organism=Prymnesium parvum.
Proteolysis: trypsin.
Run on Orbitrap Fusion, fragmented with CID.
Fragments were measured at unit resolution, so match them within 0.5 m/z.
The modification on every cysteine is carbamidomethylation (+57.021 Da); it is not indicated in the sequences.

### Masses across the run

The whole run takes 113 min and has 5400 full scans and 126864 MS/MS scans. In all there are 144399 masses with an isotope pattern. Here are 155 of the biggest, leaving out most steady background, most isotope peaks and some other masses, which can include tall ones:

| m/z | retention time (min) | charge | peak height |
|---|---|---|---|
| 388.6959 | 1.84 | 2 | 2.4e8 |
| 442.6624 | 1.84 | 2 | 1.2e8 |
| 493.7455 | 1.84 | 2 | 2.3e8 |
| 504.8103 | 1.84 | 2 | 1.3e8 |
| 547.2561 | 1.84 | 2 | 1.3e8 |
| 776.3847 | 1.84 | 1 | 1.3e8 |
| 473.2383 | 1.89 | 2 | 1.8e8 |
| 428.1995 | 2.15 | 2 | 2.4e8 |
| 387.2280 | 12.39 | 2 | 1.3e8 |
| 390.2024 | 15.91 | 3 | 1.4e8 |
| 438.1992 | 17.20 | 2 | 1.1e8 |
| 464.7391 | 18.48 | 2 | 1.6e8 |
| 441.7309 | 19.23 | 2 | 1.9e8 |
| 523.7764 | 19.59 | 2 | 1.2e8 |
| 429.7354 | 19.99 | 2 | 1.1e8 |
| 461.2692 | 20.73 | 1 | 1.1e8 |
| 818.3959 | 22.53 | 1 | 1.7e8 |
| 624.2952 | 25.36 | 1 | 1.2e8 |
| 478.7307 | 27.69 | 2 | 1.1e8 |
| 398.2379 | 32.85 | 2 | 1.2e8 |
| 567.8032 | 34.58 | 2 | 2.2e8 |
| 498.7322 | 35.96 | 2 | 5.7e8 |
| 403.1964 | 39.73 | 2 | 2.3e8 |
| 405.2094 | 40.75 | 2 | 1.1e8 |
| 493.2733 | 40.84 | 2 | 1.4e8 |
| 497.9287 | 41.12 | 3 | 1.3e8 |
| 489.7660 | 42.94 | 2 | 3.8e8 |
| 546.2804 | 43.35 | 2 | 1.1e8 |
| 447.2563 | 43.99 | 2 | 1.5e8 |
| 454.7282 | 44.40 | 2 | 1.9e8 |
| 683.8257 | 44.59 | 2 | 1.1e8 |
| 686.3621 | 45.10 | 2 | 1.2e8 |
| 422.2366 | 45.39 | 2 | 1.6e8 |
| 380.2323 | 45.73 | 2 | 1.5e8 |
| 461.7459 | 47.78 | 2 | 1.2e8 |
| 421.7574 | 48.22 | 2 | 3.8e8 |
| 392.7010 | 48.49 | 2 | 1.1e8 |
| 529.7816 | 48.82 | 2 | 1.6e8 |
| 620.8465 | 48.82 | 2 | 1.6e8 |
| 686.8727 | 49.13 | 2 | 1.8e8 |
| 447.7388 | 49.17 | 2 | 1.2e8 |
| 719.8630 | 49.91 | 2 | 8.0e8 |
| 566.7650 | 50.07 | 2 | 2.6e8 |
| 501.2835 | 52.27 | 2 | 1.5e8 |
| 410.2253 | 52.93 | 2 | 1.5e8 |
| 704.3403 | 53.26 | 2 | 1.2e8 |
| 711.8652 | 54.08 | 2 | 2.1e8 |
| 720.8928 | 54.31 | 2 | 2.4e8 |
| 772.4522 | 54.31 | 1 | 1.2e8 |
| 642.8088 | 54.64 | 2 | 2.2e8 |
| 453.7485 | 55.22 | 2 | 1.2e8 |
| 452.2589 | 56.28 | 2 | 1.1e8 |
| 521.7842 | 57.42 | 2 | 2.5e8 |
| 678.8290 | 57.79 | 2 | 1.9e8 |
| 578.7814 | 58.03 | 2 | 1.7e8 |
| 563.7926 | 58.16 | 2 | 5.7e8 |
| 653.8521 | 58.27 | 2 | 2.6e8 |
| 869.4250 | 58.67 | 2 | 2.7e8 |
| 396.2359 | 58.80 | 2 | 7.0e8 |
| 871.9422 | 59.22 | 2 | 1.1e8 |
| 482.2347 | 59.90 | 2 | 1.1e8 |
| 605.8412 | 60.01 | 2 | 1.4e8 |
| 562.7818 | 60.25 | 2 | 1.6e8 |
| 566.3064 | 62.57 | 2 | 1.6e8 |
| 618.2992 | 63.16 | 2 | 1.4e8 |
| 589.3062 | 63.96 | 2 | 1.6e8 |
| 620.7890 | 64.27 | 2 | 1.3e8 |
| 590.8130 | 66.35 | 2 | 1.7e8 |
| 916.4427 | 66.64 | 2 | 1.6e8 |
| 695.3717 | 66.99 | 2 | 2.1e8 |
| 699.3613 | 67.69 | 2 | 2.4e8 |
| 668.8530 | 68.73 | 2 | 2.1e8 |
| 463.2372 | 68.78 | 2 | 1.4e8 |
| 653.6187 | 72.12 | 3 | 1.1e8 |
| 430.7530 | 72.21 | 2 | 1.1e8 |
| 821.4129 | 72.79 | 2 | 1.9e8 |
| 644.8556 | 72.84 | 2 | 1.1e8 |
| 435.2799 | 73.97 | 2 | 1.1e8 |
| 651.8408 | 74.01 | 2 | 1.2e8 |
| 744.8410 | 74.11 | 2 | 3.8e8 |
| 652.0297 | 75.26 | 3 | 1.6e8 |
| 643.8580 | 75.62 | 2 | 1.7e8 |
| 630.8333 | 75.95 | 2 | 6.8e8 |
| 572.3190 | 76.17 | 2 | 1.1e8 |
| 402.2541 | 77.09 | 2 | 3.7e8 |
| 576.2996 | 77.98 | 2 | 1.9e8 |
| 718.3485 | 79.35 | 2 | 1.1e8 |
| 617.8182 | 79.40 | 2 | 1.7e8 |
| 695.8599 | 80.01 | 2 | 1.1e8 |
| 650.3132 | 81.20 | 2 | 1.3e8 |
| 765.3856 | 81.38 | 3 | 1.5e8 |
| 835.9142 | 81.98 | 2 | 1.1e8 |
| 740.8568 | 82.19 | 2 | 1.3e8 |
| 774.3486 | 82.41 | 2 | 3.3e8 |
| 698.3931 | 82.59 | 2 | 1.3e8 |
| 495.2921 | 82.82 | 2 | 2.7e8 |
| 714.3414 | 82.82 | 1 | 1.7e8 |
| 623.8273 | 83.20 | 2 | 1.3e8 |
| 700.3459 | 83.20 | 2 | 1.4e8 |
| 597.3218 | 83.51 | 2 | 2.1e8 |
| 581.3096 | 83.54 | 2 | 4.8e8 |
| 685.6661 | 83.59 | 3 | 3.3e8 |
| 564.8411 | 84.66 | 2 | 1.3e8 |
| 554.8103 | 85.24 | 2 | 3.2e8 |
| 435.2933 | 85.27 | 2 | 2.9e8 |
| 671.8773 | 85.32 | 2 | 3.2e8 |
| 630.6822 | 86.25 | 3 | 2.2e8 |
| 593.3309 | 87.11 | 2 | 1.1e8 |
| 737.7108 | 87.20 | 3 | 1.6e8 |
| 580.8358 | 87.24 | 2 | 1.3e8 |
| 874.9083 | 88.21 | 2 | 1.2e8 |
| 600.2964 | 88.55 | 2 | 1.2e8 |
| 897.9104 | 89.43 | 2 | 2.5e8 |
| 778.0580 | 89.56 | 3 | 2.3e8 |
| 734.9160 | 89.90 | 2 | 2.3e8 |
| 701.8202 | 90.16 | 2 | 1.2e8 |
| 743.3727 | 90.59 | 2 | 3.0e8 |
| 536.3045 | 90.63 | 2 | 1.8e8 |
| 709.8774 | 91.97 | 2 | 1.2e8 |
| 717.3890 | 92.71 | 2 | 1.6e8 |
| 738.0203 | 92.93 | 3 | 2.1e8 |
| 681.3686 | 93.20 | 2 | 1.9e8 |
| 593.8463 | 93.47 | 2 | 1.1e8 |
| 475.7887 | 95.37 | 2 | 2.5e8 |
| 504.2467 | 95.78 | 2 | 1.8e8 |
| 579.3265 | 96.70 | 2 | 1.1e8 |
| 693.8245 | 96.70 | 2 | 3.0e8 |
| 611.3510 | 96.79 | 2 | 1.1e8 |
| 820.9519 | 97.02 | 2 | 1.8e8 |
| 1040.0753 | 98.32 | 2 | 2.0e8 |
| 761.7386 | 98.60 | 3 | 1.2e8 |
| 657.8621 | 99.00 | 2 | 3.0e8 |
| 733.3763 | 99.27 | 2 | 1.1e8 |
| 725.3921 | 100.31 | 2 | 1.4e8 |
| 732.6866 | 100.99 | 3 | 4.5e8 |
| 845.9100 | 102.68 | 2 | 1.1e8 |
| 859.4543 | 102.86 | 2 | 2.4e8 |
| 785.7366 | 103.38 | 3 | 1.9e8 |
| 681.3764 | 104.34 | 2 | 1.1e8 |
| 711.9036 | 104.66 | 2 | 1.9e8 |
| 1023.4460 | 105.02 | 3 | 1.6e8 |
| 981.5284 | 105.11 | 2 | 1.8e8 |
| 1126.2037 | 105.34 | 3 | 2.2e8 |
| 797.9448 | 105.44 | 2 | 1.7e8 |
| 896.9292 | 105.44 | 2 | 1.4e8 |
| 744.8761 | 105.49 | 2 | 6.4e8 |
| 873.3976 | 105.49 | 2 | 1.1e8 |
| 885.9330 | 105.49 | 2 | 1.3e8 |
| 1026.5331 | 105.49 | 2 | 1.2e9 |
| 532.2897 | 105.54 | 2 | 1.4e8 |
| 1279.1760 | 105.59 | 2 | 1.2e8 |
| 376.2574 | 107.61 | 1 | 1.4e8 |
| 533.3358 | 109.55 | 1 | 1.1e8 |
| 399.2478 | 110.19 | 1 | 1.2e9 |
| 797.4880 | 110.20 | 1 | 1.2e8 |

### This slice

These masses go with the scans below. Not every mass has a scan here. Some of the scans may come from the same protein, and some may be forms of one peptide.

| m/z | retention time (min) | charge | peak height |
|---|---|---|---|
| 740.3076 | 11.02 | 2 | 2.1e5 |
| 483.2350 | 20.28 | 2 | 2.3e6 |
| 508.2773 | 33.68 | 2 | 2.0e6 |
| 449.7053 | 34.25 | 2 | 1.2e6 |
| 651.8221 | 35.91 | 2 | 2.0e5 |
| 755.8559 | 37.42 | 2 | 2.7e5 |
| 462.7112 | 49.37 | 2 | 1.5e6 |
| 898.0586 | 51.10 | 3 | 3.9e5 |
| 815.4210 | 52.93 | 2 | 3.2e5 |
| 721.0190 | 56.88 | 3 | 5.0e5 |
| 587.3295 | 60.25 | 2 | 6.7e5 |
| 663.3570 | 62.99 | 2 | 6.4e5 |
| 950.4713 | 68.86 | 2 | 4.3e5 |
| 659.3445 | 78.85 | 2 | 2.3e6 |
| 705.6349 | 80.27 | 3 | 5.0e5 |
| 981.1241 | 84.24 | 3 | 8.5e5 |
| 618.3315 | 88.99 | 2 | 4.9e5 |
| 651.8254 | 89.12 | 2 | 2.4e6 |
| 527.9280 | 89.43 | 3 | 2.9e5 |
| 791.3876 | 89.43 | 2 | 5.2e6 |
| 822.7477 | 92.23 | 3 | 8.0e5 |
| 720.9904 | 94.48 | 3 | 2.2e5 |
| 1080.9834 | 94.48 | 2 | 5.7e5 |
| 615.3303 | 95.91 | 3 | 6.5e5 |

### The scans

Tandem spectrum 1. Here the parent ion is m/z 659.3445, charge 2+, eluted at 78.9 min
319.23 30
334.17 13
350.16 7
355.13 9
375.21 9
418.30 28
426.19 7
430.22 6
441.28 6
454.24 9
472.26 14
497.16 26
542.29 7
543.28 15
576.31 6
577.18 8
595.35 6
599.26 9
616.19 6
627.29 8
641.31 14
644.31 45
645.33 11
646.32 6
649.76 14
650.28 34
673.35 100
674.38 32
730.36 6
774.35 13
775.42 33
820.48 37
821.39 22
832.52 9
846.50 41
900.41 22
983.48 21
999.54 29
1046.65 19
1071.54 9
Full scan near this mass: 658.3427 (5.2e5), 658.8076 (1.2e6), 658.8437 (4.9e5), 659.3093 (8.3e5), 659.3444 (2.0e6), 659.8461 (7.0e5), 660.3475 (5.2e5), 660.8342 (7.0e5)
Possible identities:
1. GDVSLAEEVVTAK (confidence 0.99)
Protein: Peptide-methionine (R)-S-oxide reductase (AB1Y20_019148, A0AB34JTM5)
Ion assignments:
mz,ion
846.50,y8
650.28,p-H2O(2+)
775.42,y7
319.23,y3
999.54,b10
418.30,y4
900.41,b9
1046.65,y10
543.28,b6
472.26,b5
454.24,b5-H2O

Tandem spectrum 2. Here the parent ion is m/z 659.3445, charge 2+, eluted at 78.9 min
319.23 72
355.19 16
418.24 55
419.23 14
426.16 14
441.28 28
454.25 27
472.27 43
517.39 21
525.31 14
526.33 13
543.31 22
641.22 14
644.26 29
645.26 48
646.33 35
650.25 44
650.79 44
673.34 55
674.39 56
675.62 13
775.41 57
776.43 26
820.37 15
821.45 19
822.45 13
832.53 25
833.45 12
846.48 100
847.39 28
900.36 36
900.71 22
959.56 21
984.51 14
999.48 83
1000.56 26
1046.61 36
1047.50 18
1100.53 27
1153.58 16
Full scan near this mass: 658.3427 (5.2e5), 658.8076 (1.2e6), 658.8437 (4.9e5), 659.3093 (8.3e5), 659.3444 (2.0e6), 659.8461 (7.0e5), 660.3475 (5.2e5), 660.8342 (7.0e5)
The same precursor as scan 1 and at about the same time. Shared peaks include scan 1's b6, b9, b10, y3, y4, y7, y8 and y10.
Possible identities:
1. GDVSLAEEVVTAK (confidence 0.99)
Protein: Peptide-methionine (R)-S-oxide reductase (AB1Y20_019148, A0AB34JTM5)
Ion assignments:
mz,ion
846.48,y8
999.48,b10
319.23,y3
775.41,y7
418.24,y4
650.79,p-H2O(2+)
472.27,b5
900.36,b9
1046.61,y10
847.39,y8 M+1
454.25,b5-H2O
1100.53,b11
776.43,y7 M+1
1000.56,b10 M+1
543.31,b6
517.39,y5
959.56,y9
1047.50,y10 M+1
1153.58,b12-H2O
525.31,b6-H2O
419.23,y4 M+1

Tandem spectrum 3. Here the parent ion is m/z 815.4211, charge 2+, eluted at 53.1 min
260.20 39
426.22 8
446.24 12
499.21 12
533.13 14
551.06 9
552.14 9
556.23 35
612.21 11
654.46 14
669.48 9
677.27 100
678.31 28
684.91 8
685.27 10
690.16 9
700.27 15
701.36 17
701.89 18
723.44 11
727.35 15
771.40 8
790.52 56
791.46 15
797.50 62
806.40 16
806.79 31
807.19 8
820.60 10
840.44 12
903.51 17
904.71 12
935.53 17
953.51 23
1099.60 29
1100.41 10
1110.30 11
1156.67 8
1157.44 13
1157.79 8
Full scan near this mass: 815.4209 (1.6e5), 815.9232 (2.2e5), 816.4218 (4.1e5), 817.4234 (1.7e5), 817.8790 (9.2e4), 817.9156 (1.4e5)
Possible identities:
1. EVASSGPVLIGSSNQGK (confidence 0.99)
Protein: AAA+ ATPase domain-containing protein (AB1Y20_020378, A0AB34JX82)
Ion assignments:
mz,ion
677.27,y7
790.52,y8
806.79,p-H2O(2+)
1099.60,y11
678.31,y7 M+1
953.51,b10
701.36,y15(2+)
903.51,y9
935.53,b10-H2O
791.46,y8 M+1
727.35,b8
533.13,y5
840.44,b9
904.71,y9 M+1
446.24,y4
1100.41,y11 M+1
1156.67,y12

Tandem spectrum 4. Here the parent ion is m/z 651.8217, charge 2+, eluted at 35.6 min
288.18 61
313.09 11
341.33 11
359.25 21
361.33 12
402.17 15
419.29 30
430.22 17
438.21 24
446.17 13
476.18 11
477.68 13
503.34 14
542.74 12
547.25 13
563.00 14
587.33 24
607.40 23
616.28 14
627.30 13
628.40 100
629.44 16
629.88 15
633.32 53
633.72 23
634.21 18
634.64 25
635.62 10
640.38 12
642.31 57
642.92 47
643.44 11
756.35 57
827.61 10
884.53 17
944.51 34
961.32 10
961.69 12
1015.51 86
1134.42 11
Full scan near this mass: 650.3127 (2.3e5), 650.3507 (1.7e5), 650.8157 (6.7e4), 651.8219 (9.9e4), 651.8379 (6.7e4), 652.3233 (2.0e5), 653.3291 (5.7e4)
Possible identities:
1. APSYQQPTAPSR (confidence 0.99)
Protein: Myosin-1 (AB1Y20_008153, A0AB34ITK3)
Ion assignments:
mz,ion
628.40,y6
756.35,y7
642.92,p-H2O(2+)
944.51,b9
419.29,b4
359.25,y3
430.22,y4
884.53,y8
629.44,y6 M+1
616.28,y11(2+)
547.25,b5
341.33,y3-H2O

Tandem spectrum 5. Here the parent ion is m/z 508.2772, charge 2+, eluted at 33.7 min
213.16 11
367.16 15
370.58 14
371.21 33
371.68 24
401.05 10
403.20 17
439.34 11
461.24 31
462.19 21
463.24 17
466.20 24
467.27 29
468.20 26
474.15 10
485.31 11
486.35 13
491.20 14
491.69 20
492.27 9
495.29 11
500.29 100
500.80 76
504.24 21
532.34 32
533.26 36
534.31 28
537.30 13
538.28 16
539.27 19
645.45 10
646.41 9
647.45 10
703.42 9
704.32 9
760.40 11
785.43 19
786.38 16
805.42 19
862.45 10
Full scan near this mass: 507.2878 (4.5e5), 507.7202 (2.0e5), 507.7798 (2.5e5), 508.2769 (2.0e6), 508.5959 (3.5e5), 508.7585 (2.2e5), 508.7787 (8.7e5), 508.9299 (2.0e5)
Possible identities:
1. EQLIAGSAAR (confidence 0.90)
Protein: Uncharacterized protein (AB1Y20_009172, A0AB34K3F7)
Ion assignments:
mz,ion
371.21,b3
532.34,y6
461.24,y5
467.27,b4-NH3
466.20,b4-H2O
538.28,b5-NH3
537.30,b5-H2O
645.45,y7

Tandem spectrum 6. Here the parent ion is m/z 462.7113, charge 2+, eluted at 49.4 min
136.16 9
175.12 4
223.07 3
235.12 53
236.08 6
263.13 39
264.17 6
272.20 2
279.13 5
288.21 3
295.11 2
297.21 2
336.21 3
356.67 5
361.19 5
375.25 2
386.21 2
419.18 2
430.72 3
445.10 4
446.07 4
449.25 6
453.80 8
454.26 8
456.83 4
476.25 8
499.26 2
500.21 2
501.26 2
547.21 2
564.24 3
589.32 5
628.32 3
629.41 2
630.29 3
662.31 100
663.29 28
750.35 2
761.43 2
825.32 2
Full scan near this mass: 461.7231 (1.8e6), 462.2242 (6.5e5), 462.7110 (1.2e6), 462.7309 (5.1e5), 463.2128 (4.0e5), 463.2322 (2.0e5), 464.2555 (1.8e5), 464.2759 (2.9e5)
Possible identities:
1. VYWDGER (confidence 0.95)
Protein: Alpha-L-arabinofuranosidase B catalytic domain-containing protein (AB1Y20_008860, A0AB34IRQ4)
Ion assignments:
mz,ion
662.31,y5
235.12,a2
263.13,b2
663.29,y5 M+1
136.16,immonium Y
476.25,y4
453.80,p-H2O(2+)
449.25,b3
361.19,y3
175.12,y1
564.24,b4
825.32,y6
750.35,b6

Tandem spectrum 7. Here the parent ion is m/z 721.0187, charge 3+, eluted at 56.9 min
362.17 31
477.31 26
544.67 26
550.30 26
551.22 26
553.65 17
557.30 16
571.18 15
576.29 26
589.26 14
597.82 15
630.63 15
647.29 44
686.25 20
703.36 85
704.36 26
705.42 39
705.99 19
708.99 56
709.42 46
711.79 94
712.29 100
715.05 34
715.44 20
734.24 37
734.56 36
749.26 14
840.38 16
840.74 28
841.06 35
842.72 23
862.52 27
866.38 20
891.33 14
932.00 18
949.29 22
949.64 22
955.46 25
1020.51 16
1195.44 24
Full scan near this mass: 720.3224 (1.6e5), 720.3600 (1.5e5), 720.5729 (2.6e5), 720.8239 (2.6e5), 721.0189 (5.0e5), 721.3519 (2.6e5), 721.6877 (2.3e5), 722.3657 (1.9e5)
Possible identities:
1. QGLMTTVHATTASQSAVDGASK (confidence 0.99)
Protein: Glyceraldehyde-3-phosphate dehydrogenase (AB1Y20_003222, A0AB34JCT4)
Ion assignments:
mz,ion
647.29,y7
705.42,b14-H2O(2+)
734.24,y8
362.17,y4
862.52,y9
477.31,y5
576.29,y6
955.46,b20-H2O(2+)
842.72,b17(2+)
949.29,y10
866.38,y18(2+)
932.00,y19(2+)
1020.51,y11
840.38,a8
571.18,b11(2+)
597.82,b12-H2O(2+)

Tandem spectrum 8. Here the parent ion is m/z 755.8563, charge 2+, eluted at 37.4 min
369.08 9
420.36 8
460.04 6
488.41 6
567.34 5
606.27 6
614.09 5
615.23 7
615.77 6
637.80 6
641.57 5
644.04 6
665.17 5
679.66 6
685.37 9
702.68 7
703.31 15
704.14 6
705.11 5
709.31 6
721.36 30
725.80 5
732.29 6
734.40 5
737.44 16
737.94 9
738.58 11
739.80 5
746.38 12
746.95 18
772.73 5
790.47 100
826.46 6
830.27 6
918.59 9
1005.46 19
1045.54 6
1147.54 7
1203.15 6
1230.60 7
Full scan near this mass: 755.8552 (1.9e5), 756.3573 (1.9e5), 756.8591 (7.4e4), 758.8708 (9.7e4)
Possible identities:
1. FAESASQPSSVGTSR (confidence 0.90)
Protein: non-specific serine/threonine protein kinase (AB1Y20_013959, A0AB34IGZ0)
Ion assignments:
mz,ion
790.47,y8
721.36,b7
1005.46,y10
746.95,p-H2O(2+)
703.31,b7-H2O
918.59,y9
420.36,y4
488.41,b5-H2O
460.04,y9(2+)
606.27,y6
704.14,b7-H2O M+1

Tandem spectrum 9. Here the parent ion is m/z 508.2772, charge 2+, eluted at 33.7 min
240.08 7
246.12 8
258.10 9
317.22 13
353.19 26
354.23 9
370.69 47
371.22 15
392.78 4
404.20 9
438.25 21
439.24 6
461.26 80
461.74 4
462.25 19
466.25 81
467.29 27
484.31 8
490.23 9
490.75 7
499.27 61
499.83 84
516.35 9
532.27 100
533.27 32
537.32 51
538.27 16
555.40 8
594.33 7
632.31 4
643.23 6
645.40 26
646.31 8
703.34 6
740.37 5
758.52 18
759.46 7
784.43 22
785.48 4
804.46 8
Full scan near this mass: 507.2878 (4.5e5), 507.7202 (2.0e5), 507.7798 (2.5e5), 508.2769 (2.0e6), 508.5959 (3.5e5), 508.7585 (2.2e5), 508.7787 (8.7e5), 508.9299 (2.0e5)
The same precursor as scan 5 and at about the same time. Recurring here: that scan's b3, y5, y6 and y7.
Possible identities:
1. EQLIAGSAAR (confidence 0.99)
Protein: Uncharacterized protein (AB1Y20_009172, A0AB34K3F7)
Ion assignments:
mz,ion
532.27,y6
466.25,b4-H2O
461.26,y5
499.27,p-H2O(2+)
537.32,b5-H2O
533.27,y6 M+1
645.40,y7
353.19,b3-H2O
758.52,y8
371.22,b3
317.22,y3
404.20,y4
258.10,b2
484.31,b4
646.31,y7 M+1
246.12,y2
555.40,b5
240.08,b2-H2O
759.46,y8 M+1
594.33,b6-H2O
740.37,y8-H2O

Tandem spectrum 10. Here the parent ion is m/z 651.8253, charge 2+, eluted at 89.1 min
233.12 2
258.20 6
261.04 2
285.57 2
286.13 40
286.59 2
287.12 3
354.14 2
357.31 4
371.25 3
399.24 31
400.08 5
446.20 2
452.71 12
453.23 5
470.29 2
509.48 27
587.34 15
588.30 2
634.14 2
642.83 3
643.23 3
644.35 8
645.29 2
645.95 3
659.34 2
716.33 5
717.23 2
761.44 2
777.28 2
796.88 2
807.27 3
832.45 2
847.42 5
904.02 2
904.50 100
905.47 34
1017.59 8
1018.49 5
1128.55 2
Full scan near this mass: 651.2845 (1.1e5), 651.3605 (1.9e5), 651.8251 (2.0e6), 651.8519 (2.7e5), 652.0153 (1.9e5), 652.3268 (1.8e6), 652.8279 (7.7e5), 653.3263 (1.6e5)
Possible identities:
1. DGILPYGPPSMR (confidence 0.99)
Protein: Cytidyltransferase-like domain-containing protein (AB1Y20_010637, A0AB34IRM1)
Ion assignments:
mz,ion
904.50,y8
286.13,b3
905.47,y8 M+1
399.24,b4
509.48,y9(2+)
587.34,y5
452.71,y8(2+)
644.35,y6
1017.59,y9
258.20,a3
716.33,b7
400.08,b4 M+1
1018.49,y9 M+1
642.83,p-H2O(2+)
807.27,y7
371.25,a4
588.30,y5 M+1
645.29,y6 M+1
717.23,b7 M+1
659.34,b6
1128.55,b11

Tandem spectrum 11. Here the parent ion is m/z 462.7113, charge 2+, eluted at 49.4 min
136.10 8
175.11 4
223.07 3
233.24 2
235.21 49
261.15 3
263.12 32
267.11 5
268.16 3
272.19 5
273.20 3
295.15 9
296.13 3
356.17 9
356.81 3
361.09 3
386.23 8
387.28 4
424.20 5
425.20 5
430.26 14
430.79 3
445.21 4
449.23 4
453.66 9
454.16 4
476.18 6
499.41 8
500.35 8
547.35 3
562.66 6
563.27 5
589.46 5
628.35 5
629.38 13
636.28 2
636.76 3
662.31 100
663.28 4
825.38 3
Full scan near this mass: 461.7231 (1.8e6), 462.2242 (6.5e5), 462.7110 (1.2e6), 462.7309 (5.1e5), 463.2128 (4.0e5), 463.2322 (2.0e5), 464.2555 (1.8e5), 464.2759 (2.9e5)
Same precursor as scan 6 and at about the same time. The peaks in common include scan 6's b2, b3, y1, y3, y4, y5 and y6.
Possible identities:
1. VYWDGER (confidence 0.99)
Protein: Alpha-L-arabinofuranosidase B catalytic domain-containing protein (AB1Y20_008860, A0AB34IRQ4)
Ion assignments:
mz,ion
662.31,y5
235.21,a2
263.12,b2
453.66,p-H2O(2+)
136.10,immonium Y
476.18,y4
175.11,y1
663.28,y5 M+1
449.23,b3
361.09,y3
825.38,y6

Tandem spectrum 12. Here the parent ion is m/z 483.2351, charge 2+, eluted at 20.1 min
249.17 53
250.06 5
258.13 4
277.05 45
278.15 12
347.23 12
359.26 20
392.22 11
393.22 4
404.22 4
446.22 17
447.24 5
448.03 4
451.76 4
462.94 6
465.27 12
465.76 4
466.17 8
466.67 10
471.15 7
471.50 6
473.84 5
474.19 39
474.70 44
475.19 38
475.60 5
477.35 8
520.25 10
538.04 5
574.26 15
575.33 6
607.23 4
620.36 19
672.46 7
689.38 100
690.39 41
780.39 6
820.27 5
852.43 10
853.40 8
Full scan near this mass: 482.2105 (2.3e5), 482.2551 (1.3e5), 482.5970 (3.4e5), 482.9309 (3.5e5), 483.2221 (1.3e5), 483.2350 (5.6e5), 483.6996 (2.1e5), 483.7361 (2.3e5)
Possible identities:
1. IYDQSPSR (confidence 0.99)
Protein: Alpha-L-arabinofuranosidase B catalytic domain-containing protein (AB1Y20_008860, A0AB34IRQ4)
Ion assignments:
mz,ion
689.38,y6
249.17,a2
277.05,b2
690.39,y6 M+1
474.19,p-H2O(2+)
359.26,y3
446.22,y4
574.26,y5
392.22,b3
852.43,y7
520.25,b4
575.33,y5 M+1
447.24,y4 M+1
607.23,b5
393.22,b3 M+1

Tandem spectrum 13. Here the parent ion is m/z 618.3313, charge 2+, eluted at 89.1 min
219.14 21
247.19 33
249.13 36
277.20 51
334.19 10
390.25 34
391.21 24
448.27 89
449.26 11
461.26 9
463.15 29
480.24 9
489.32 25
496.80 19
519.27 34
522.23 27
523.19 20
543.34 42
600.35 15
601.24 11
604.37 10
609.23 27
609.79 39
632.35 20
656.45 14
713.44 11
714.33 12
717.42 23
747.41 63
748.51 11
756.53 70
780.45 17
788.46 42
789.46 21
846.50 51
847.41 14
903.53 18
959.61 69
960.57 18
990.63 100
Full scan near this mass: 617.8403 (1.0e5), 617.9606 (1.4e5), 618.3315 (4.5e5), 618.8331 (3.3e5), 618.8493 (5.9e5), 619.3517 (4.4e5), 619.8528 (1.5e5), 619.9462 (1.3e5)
Possible identities:
1. LYLVDLAGSER (confidence 0.99)
Protein: Kinesin-like protein (AB1Y20_023711, A0AB34JF56)
Ion assignments:
mz,ion
448.27,y4
959.61,y9
747.41,y7
846.50,y8
277.20,b2
788.46,b7
249.13,a2
390.25,b3
519.27,y5
609.23,p-H2O(2+)
489.32,b4
391.21,y3
717.42,b6
789.46,b7 M+1
632.35,y6
960.57,y9 M+1
847.41,y8 M+1
748.51,y7 M+1
449.26,y4 M+1
604.37,b5
461.26,a4
480.24,y9(2+)

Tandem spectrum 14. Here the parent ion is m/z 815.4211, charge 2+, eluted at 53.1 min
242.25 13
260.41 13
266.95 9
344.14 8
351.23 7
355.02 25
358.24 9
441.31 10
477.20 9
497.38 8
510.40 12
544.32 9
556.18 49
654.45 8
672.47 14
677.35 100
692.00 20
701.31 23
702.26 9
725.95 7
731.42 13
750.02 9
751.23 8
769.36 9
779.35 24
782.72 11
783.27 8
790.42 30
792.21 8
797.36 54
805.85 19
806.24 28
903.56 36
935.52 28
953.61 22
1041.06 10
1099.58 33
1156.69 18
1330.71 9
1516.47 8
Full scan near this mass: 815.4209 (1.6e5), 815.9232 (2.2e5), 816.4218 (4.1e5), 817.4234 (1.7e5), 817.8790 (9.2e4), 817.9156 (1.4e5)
Same precursor as scan 3 and at about the same time. Recurring here: that scan's b10, y7, y8, y9, y11, y12 and y15(2+).
Possible identities:
1. EVASSGPVLIGSSNQGK (confidence 0.99)
Protein: AAA+ ATPase domain-containing protein (AB1Y20_020378, A0AB34JX82)
Ion assignments:
mz,ion
677.35,y7
903.56,y9
1099.58,y11
790.42,y8
935.52,b10-H2O
806.24,p-H2O(2+)
701.31,y15(2+)
953.61,b10
1156.69,y12
1330.71,y14

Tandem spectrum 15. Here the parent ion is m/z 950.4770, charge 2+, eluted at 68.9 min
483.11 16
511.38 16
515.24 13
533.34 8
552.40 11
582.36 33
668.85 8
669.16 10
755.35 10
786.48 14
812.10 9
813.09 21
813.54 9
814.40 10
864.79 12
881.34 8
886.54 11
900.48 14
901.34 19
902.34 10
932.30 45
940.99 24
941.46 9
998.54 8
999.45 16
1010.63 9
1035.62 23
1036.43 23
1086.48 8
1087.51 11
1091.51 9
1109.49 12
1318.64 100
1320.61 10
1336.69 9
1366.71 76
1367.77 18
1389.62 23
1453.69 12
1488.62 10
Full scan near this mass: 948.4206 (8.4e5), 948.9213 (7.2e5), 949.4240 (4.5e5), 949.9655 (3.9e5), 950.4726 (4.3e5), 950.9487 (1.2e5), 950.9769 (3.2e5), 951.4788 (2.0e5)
Possible identities:
1. AAAVVVAPGGASYNPEEAAR (confidence 0.90)
Protein: Ribosome biogenesis protein NOP53 (AB1Y20_019794, A0AB34JS24)
Ion assignments:
mz,ion
1318.64,y13
582.36,b7
1036.43,y9
1389.62,y14
511.38,b6
786.48,y7
1488.62,y15
941.46,p-H2O(2+)
1086.48,a13

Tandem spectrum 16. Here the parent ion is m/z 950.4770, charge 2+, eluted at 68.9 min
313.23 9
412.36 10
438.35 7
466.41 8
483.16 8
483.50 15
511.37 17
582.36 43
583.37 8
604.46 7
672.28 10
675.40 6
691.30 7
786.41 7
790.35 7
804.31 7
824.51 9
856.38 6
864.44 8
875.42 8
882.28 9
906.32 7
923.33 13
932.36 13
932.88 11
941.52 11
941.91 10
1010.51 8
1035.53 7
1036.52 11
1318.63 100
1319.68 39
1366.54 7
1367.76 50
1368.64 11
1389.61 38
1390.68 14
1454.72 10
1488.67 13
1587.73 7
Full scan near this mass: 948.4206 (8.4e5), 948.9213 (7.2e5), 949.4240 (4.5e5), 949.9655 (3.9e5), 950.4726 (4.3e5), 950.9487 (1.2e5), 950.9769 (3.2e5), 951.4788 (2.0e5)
Same precursor as scan 15 and at about the same time. Recurring here: that scan's b6, b7, y7, y9, y13, y14 and y15.
Possible identities:
1. AAAVVVAPGGASYNPEEAAR (confidence 0.90)
Protein: Ribosome biogenesis protein NOP53 (AB1Y20_019794, A0AB34JS24)
Ion assignments:
mz,ion
1318.63,y13
582.36,b7
1319.68,y13 M+1
1389.61,y14
511.37,b6
1390.68,y14 M+1
932.36,y8-NH3
1488.67,y15
1036.52,y9
941.52,p-H2O(2+)
412.36,b5
1454.72,b16
672.28,y6
313.23,b4
864.44,b11
583.37,b7 M+1
1587.73,y16
786.41,y7

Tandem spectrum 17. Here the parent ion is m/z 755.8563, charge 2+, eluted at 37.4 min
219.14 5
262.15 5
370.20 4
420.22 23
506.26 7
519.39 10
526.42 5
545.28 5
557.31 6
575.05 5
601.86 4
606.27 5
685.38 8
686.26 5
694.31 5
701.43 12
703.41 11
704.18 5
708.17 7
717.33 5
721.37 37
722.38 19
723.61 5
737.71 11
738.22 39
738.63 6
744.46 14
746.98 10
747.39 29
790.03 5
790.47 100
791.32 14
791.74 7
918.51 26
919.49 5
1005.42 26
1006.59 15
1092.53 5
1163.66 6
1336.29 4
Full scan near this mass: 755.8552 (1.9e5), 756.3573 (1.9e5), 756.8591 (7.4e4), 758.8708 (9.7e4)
Same precursor as scan 8 and at about the same time. Shared peaks include that scan's b7, y4, y6, y8, y9 and y10.
Possible identities:
1. FAESASQPSSVGTSR (confidence 0.99)
Protein: non-specific serine/threonine protein kinase (AB1Y20_013959, A0AB34IGZ0)
Ion assignments:
mz,ion
790.47,y8
721.37,b7
1005.42,y10
918.51,y9
420.22,y4
722.38,b7 M+1
1006.59,y10 M+1
791.32,y8 M+1
703.41,b7-H2O
519.39,y5
746.98,p-H2O(2+)
506.26,b5
1163.66,y12
262.15,y2
606.27,y6
219.14,b2
919.49,y9 M+1

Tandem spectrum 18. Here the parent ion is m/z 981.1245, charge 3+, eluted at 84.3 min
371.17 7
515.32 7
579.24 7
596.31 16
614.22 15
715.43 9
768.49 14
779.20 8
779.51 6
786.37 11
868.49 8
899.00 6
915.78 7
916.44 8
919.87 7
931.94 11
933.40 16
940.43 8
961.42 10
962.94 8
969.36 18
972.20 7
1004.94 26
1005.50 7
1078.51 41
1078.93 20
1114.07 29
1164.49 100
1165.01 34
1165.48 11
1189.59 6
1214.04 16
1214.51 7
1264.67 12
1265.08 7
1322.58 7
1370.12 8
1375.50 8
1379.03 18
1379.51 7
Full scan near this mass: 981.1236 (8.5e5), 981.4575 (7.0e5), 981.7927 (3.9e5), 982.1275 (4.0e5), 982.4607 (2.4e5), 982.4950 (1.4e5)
Possible identities:
1. ALNDTVTAFSDASSTEDGPTTEKPSMIR (confidence 0.90)
Protein: Glyceraldehyde-3-phosphate dehydrogenase (AB1Y20_003222, A0AB34JCT4)
Ion assignments:
mz,ion
1164.49,y22(2+)
1078.51,y20(2+)
1114.07,y21(2+)
1004.94,y19(2+)
1379.03,y26(2+)
933.40,b9
1214.04,y23(2+)
596.31,b6-H2O
614.22,b6
1264.67,y24(2+)
786.37,b8
961.42,y8
715.43,b7
868.49,y16(2+)
940.43,b19(2+)
1370.12,y26-H2O(2+)
916.44,b9-NH3
515.32,b5
1322.58,y25(2+)
919.87,y26(3+)
579.24,y16(3+)
1189.59,b12-NH3

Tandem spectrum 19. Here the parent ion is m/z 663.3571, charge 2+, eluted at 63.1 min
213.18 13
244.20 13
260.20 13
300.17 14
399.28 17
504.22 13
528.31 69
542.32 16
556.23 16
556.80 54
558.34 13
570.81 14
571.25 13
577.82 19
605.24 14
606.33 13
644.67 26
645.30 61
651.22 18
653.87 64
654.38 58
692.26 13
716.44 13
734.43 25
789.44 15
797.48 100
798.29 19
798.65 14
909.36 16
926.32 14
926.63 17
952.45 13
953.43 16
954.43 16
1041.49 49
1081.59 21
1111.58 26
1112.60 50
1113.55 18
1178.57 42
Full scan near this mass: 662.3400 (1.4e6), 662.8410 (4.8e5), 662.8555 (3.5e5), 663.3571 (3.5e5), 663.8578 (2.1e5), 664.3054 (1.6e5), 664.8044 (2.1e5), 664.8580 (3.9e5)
Possible identities:
1. GIEVEPAASGGLPK at M+1 (confidence 0.90)
Protein: Uncharacterized protein (AB1Y20_002451, A0AB34JBQ4)
Ion assignments:
mz,ion
797.48,y9
528.31,b5
653.87,p-H2O(2+)
1178.57,b13
1081.59,b12
577.82,y12(2+)
798.29,y9 M+1
399.28,b4
926.63,y10
300.17,b3
558.34,y6
244.20,y2

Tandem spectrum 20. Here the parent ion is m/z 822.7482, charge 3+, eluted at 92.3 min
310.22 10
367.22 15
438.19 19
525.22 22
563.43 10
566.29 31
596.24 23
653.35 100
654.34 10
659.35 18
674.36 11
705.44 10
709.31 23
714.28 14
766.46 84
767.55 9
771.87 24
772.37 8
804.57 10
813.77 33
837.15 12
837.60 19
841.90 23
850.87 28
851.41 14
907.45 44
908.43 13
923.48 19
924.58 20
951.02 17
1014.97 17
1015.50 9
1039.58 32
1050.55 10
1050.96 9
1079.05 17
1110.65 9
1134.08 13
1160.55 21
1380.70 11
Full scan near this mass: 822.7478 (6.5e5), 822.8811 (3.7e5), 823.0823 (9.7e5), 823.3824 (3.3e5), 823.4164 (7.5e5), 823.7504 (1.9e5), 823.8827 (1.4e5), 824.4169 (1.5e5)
Possible identities:
1. AQLTSALKLEDDAADSAISQAGYK (confidence 0.99)
Protein: DUF1995 domain-containing protein (AB1Y20_000590, A0AB34K5A6)
Ion assignments:
mz,ion
653.35,y6
766.46,y7
907.45,b18(2+)
1039.58,y10
566.29,y5
850.87,b17(2+)
771.87,b15(2+)
1160.55,b23(2+)
924.58,y9
438.19,y4
837.60,y8
1014.97,b20(2+)
951.02,b19(2+)
1079.05,b22(2+)
367.22,y3
714.28,b14(2+)
1134.08,y22(2+)
310.22,y2
654.34,y6 M+1
705.44,b14-H2O(2+)
1050.55,b21(2+)
767.55,y7 M+1
1110.65,y11

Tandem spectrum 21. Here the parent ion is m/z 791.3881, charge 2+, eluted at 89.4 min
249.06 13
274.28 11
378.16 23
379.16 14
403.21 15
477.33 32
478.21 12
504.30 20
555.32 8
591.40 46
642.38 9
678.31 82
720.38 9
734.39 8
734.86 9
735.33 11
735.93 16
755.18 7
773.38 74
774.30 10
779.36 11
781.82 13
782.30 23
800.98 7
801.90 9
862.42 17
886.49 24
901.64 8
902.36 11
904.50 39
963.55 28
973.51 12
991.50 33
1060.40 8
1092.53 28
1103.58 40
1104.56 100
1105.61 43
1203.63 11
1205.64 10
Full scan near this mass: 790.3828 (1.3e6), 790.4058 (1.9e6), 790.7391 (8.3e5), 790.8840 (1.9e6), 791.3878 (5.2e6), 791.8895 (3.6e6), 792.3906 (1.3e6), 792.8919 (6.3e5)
Possible identities:
1. GSTMIETALSSTEVR (confidence 0.99)
Protein: Cytidyltransferase-like domain-containing protein (AB1Y20_010637, A0AB34IRM1)
Ion assignments:
mz,ion
678.31,y6
773.38,b8-H2O
591.40,y5
904.50,b9
991.50,b10
1092.53,y10
963.55,y9
886.49,b9-H2O
782.30,p-H2O(2+)
504.30,y4
862.42,y8
403.21,y3
973.51,b10-H2O
274.28,y2
774.30,b8-H2O M+1
1205.64,y11
720.38,b7

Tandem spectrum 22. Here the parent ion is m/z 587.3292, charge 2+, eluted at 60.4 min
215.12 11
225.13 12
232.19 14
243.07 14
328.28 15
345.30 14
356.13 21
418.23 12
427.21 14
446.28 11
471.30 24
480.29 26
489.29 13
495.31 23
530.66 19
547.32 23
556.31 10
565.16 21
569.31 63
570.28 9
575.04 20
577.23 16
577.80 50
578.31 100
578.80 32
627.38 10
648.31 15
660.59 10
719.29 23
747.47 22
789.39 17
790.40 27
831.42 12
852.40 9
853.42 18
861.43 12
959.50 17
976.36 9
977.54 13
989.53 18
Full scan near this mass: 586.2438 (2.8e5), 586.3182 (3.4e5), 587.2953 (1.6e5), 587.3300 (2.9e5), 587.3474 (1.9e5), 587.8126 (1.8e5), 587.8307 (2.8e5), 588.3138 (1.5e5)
Possible identities:
1. AINQSLTTLGR (confidence 0.99)
Protein: Kinesin-like protein (AB1Y20_023711, A0AB34JF56)
Ion assignments:
mz,ion
578.31,p-H2O(2+)
495.31,y9(2+)
547.32,y5
747.47,y7
989.53,y9
345.30,y3
427.21,b4
232.19,y2
446.28,y4
215.12,y2-NH3
627.38,b6

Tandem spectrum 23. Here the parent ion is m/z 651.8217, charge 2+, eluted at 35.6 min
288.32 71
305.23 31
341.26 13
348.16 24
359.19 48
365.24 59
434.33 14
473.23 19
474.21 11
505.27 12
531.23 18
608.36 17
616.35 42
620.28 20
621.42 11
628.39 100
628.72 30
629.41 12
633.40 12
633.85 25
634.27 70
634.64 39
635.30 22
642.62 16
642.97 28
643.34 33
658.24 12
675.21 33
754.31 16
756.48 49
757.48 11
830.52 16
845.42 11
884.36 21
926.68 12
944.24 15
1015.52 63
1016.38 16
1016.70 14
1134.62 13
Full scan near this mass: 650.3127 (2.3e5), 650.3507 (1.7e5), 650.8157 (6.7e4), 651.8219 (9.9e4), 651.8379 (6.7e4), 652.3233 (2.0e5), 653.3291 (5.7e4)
Same precursor as scan 4 and at about the same time. Recurring here: that scan's b9, y3, y6, y7, y8 and y11(2+).
Possible identities:
1. APSYQQPTAPSR (confidence 0.99)
Protein: Myosin-1 (AB1Y20_008153, A0AB34ITK3)
Ion assignments:
mz,ion
628.39,y6
756.48,y7
359.19,y3
616.35,y11(2+)
675.21,b6
642.97,p-H2O(2+)
884.36,y8
531.23,y5
754.31,b7-H2O
944.24,b9
341.26,y3-H2O
1134.62,y10
658.24,b6-NH3
845.42,a8
757.48,y7 M+1

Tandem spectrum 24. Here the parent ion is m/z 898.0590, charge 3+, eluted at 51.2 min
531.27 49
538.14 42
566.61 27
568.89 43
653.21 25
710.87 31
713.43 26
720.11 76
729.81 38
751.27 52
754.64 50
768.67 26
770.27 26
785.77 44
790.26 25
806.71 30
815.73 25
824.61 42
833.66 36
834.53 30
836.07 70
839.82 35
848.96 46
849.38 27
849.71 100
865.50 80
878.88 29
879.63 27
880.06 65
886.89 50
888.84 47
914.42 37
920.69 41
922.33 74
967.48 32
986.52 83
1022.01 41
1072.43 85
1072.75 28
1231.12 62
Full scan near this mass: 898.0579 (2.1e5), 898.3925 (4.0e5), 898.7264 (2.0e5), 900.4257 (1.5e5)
Possible identities:
1. CATSETAQADSDSATSQLHAANADAAK (confidence 0.90)
Protein: COPI associated protein (AB1Y20_019011, A0AB34JTX7)
Ion assignments:
mz,ion
849.71,b8
986.52,y20(2+)
1231.12,y25(2+)
1022.01,y21(2+)
920.69,b9
1072.75,y22(2+)

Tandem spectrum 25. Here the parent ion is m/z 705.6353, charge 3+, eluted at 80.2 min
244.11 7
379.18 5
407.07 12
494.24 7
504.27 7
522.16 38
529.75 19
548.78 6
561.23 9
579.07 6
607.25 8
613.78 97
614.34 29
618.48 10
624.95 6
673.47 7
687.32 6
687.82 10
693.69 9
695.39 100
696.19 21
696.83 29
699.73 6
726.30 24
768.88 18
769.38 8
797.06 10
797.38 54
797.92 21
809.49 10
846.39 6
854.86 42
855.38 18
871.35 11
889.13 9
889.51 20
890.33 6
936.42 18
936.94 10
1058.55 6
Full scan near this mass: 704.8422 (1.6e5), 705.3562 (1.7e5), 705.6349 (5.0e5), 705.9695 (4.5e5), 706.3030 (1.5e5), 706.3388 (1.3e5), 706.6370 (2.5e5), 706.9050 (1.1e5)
Possible identities:
1. GGEYDGFYPAPGEGHFVCR (confidence 0.90)
Protein: Peptide-methionine (R)-S-oxide reductase (AB1Y20_019148, A0AB34JTM5)
Ion assignments:
mz,ion
695.39,y12(2+)
613.78,y11(2+)
797.38,y14(2+)
854.86,y15(2+)
522.16,b5
726.30,b7
889.51,b8
936.42,y16(2+)
768.88,y13(2+)
407.07,b4
871.35,b8-H2O
561.23,b6-H2O
244.11,b3
504.27,b5-H2O
579.07,b6
890.33,b8 M+1
1058.55,y9
624.95,y16(3+)

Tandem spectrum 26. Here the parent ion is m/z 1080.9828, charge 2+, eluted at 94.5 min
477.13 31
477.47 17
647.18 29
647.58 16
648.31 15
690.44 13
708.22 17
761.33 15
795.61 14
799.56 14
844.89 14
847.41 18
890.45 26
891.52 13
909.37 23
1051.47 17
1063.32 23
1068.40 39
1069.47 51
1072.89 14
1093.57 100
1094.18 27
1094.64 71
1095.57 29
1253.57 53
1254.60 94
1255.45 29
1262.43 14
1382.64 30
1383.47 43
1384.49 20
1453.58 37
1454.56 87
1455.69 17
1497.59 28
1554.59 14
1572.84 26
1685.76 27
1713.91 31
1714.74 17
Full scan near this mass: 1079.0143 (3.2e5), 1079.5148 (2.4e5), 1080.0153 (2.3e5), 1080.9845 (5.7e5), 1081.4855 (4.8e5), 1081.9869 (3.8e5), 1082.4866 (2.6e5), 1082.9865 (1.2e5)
Possible identities:
1. AYTLCVAECPDSFGLTNSR (confidence 0.90)
Protein: Choline transporter-like protein (AB1Y20_005848, A0AB34J0L2)
Ion assignments:
mz,ion
1093.57,y10
1253.57,y11
1068.40,b9
1453.58,y13
477.13,y4
1382.64,y12
647.18,y6
890.45,b8-H2O
708.22,b6
761.33,b7-H2O
1072.89,p-NH3(2+)
1262.43,b11-H2O
690.44,b6-H2O
891.52,b8-H2O M+1

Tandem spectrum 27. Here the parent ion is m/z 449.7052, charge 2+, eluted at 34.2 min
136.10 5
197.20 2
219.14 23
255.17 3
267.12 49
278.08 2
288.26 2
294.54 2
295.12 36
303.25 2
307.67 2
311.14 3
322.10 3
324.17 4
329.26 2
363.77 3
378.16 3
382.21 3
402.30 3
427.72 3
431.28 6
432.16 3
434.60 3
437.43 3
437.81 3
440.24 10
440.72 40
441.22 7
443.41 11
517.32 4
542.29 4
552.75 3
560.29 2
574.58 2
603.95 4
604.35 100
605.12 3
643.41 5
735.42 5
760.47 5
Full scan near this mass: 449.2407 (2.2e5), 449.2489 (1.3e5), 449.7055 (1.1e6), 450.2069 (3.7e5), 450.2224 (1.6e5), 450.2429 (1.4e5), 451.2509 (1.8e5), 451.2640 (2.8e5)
Possible identities:
1. YMSDNLR (confidence 0.98)
Protein: Choline transporter-like protein (AB1Y20_005848, A0AB34J0L2)
Ion assignments:
mz,ion
604.35,y5
267.12,a2
440.72,p-H2O(2+)
295.12,b2
735.42,y6
517.32,y4
402.30,y3
382.21,b3
288.26,y2

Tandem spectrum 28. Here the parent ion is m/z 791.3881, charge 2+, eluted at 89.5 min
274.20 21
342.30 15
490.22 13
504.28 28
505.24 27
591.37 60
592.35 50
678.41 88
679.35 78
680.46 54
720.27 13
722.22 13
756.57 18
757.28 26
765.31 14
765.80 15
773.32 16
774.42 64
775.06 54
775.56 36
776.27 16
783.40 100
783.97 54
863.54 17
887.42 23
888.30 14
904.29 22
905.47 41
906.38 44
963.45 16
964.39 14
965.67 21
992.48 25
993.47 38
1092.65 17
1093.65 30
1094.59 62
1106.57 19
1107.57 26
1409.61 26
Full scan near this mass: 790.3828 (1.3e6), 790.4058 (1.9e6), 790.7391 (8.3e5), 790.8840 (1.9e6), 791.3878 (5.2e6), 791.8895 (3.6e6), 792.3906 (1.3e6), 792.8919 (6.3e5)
The same precursor as scan 21 and at about the same time. The peaks in common include that scan's b7, y2, y4, y5, y6, y9 and y10.
Possible identities:
1. GSTMIETALSSTEVR (confidence 0.99)
Protein: Cytidyltransferase-like domain-containing protein (AB1Y20_010637, A0AB34IRM1)
Ion assignments:
mz,ion
678.41,y6
774.42,y7-NH3
591.37,y5
504.28,y4
274.20,y2
1092.65,y10
773.32,b8-H2O
963.45,y9
490.22,b5
720.27,b7

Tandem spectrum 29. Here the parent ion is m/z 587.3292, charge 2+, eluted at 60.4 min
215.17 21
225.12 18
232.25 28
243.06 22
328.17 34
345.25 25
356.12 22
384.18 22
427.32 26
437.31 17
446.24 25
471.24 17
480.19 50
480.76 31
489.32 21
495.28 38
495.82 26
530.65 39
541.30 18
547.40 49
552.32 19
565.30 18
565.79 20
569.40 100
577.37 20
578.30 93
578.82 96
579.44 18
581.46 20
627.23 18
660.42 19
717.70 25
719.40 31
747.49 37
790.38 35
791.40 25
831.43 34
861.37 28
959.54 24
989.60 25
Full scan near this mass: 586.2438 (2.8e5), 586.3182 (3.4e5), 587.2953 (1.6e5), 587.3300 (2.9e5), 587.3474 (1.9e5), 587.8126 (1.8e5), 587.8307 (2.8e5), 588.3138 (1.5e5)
Same precursor as scan 22 and at about the same time. The peaks in common include that scan's b4, y2, y3, y4, y5, y7, y9 and y9(2+).
Possible identities:
1. AINQSLTTLGR (confidence 0.99)
Protein: Kinesin-like protein (AB1Y20_023711, A0AB34JF56)
Ion assignments:
mz,ion
578.82,p-H2O(2+)
547.40,y5
495.28,y9(2+)
747.49,y7
232.25,y2
427.32,b4
446.24,y4
989.60,y9
345.25,y3
215.17,y2-NH3
660.42,y6

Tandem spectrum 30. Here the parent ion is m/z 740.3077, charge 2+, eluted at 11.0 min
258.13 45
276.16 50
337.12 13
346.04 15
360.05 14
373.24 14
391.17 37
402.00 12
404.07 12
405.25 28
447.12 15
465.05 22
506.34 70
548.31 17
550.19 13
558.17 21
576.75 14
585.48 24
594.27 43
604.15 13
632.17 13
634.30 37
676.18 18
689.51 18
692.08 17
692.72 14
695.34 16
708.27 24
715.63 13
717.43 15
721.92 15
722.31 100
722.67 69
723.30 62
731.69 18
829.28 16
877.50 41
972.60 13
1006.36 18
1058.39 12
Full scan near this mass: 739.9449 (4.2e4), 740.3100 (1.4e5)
Possible identities:
1. ESEQENEQTTER (confidence 0.99)
Protein: Cullin-4 (AB1Y20_006268, A0AB34J3N1)
Ion assignments:
mz,ion
506.34,y4
877.50,y7
634.30,y5
405.25,y3
1006.36,y8
829.28,b7-NH3
346.04,b3
717.43,b6
1058.39,b9-NH3

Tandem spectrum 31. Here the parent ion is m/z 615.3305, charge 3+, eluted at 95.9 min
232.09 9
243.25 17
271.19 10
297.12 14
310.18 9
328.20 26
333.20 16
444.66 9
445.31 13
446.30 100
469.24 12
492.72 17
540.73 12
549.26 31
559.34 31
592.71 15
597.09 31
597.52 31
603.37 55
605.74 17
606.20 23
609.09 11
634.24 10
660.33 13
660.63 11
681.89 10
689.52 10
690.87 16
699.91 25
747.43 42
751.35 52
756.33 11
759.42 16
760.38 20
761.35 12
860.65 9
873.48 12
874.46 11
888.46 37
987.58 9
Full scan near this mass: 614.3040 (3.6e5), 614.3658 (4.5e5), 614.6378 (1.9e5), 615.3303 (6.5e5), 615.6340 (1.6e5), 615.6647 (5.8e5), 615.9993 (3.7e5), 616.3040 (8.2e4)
Possible identities:
1. LDRDINEQLSTLITGR (confidence 0.90)
Protein: Choline transporter-like protein (AB1Y20_005848, A0AB34J0L2)
Ion assignments:
mz,ion
446.30,y4
747.43,y7
549.26,b9(2+)
559.34,y5
699.91,b12(2+)
492.72,b8(2+)
690.87,b12-H2O(2+)
333.20,y3
592.71,b10(2+)
660.33,y6
540.73,b9-NH3(2+) or b9-H2O(2+)
756.33,b13(2+)
232.09,y2
860.65,y8

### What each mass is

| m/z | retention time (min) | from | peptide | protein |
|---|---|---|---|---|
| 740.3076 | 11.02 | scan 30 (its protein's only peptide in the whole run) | ESEQENEQTTER | Cullin-4 (A0AB34J3N1) (rests on one peptide) |
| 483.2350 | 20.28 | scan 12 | IYDQSPSR | Alpha-L-arabinofuranosidase B catalytic domain-containing protein (A0AB34IRQ4) |
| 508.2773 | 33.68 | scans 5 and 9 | EQLIAGSAAR | Uncharacterized protein (A0AB34K3F7) |
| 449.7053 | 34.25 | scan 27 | YMSDNLR | Choline transporter-like protein (A0AB34J0L2) |
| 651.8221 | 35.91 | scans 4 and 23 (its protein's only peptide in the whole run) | APSYQQPTAPSR | Myosin-1 (A0AB34ITK3) (rests on one peptide) |
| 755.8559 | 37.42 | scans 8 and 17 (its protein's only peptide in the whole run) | FAESASQPSSVGTSR | non-specific serine/threonine protein kinase (A0AB34IGZ0) (rests on one peptide) |
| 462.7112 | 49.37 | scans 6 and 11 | VYWDGER | Alpha-L-arabinofuranosidase B catalytic domain-containing protein (A0AB34IRQ4) |
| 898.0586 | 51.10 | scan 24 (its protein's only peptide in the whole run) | CATSETAQADSDSATSQLHAANADAAK | COPI associated protein (A0AB34JTX7) (rests on one peptide) |
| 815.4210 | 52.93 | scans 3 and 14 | EVASSGPVLIGSSNQGK | AAA+ ATPase domain-containing protein (A0AB34JX82) |
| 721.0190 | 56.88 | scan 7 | QGLMTTVHATTASQSAVDGASK | Glyceraldehyde-3-phosphate dehydrogenase (A0AB34JCT4) |
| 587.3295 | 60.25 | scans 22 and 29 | AINQSLTTLGR | Kinesin-like protein (A0AB34JF56) |
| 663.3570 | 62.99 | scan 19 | GIEVEPAASGGLPK at M+1 | Uncharacterized protein (A0AB34JBQ4) |
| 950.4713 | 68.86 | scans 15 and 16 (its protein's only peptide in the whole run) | AAAVVVAPGGASYNPEEAAR | Ribosome biogenesis protein NOP53 (A0AB34JS24) (rests on one peptide) |
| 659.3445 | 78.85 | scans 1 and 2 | GDVSLAEEVVTAK | Peptide-methionine (R)-S-oxide reductase (A0AB34JTM5) |
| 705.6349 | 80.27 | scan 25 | GGEYDGFYPAPGEGHFVCR | Peptide-methionine (R)-S-oxide reductase (A0AB34JTM5) |
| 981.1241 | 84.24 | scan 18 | ALNDTVTAFSDASSTEDGPTTEKPSMIR | Glyceraldehyde-3-phosphate dehydrogenase (A0AB34JCT4) |
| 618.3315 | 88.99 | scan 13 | LYLVDLAGSER | Kinesin-like protein (A0AB34JF56) |
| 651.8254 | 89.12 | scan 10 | DGILPYGPPSMR | Cytidyltransferase-like domain-containing protein (A0AB34IRM1) |
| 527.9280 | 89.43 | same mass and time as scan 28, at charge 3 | GSTMIETALSSTEVR | Cytidyltransferase-like domain-containing protein (A0AB34IRM1) |
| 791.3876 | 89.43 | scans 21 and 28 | GSTMIETALSSTEVR | Cytidyltransferase-like domain-containing protein (A0AB34IRM1) |
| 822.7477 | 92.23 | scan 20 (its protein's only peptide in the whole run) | AQLTSALKLEDDAADSAISQAGYK | DUF1995 domain-containing protein (A0AB34K5A6) (rests on one peptide) |
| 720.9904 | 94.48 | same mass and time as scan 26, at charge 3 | AYTLCVAECPDSFGLTNSR | Choline transporter-like protein (A0AB34J0L2) |
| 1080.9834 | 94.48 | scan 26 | AYTLCVAECPDSFGLTNSR | Choline transporter-like protein (A0AB34J0L2) |
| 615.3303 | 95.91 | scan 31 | LDRDINEQLSTLITGR | Choline transporter-like protein (A0AB34J0L2) |

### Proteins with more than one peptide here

- Scans 1, 2 and 25: 2 peptides of Peptide-methionine (R)-S-oxide reductase (AB1Y20_019148, A0AB34JTM5). These scans cover residues 29-47 and 127-139 of its 140 residues.
- Scans 6, 11 and 12: 2 peptides of Alpha-L-arabinofuranosidase B catalytic domain-containing protein (AB1Y20_008860, A0AB34IRQ4). These scans cover residues 91-98 and 269-275 of its 341 residues.
- Scans 7 and 18: 2 peptides of Glyceraldehyde-3-phosphate dehydrogenase (AB1Y20_003222, A0AB34JCT4). These scans cover residues 69-96 and 277-298 of its 467 residues.
- Scans 10, 21 and 28: 2 peptides of Cytidyltransferase-like domain-containing protein (AB1Y20_010637, A0AB34IRM1). These scans cover residues 53-64 and 264-278 of its 332 residues.
- Scans 13, 22 and 29: 2 peptides of Kinesin-like protein (AB1Y20_023711, A0AB34JF56). These scans cover residues 240-250 and 266-276 of its 782 residues.
- Scans 26, 27 and 31: 3 peptides of Choline transporter-like protein (AB1Y20_005848, A0AB34J0L2). These scans cover residues 84-99, 105-123 and 694-700 of its 734 residues.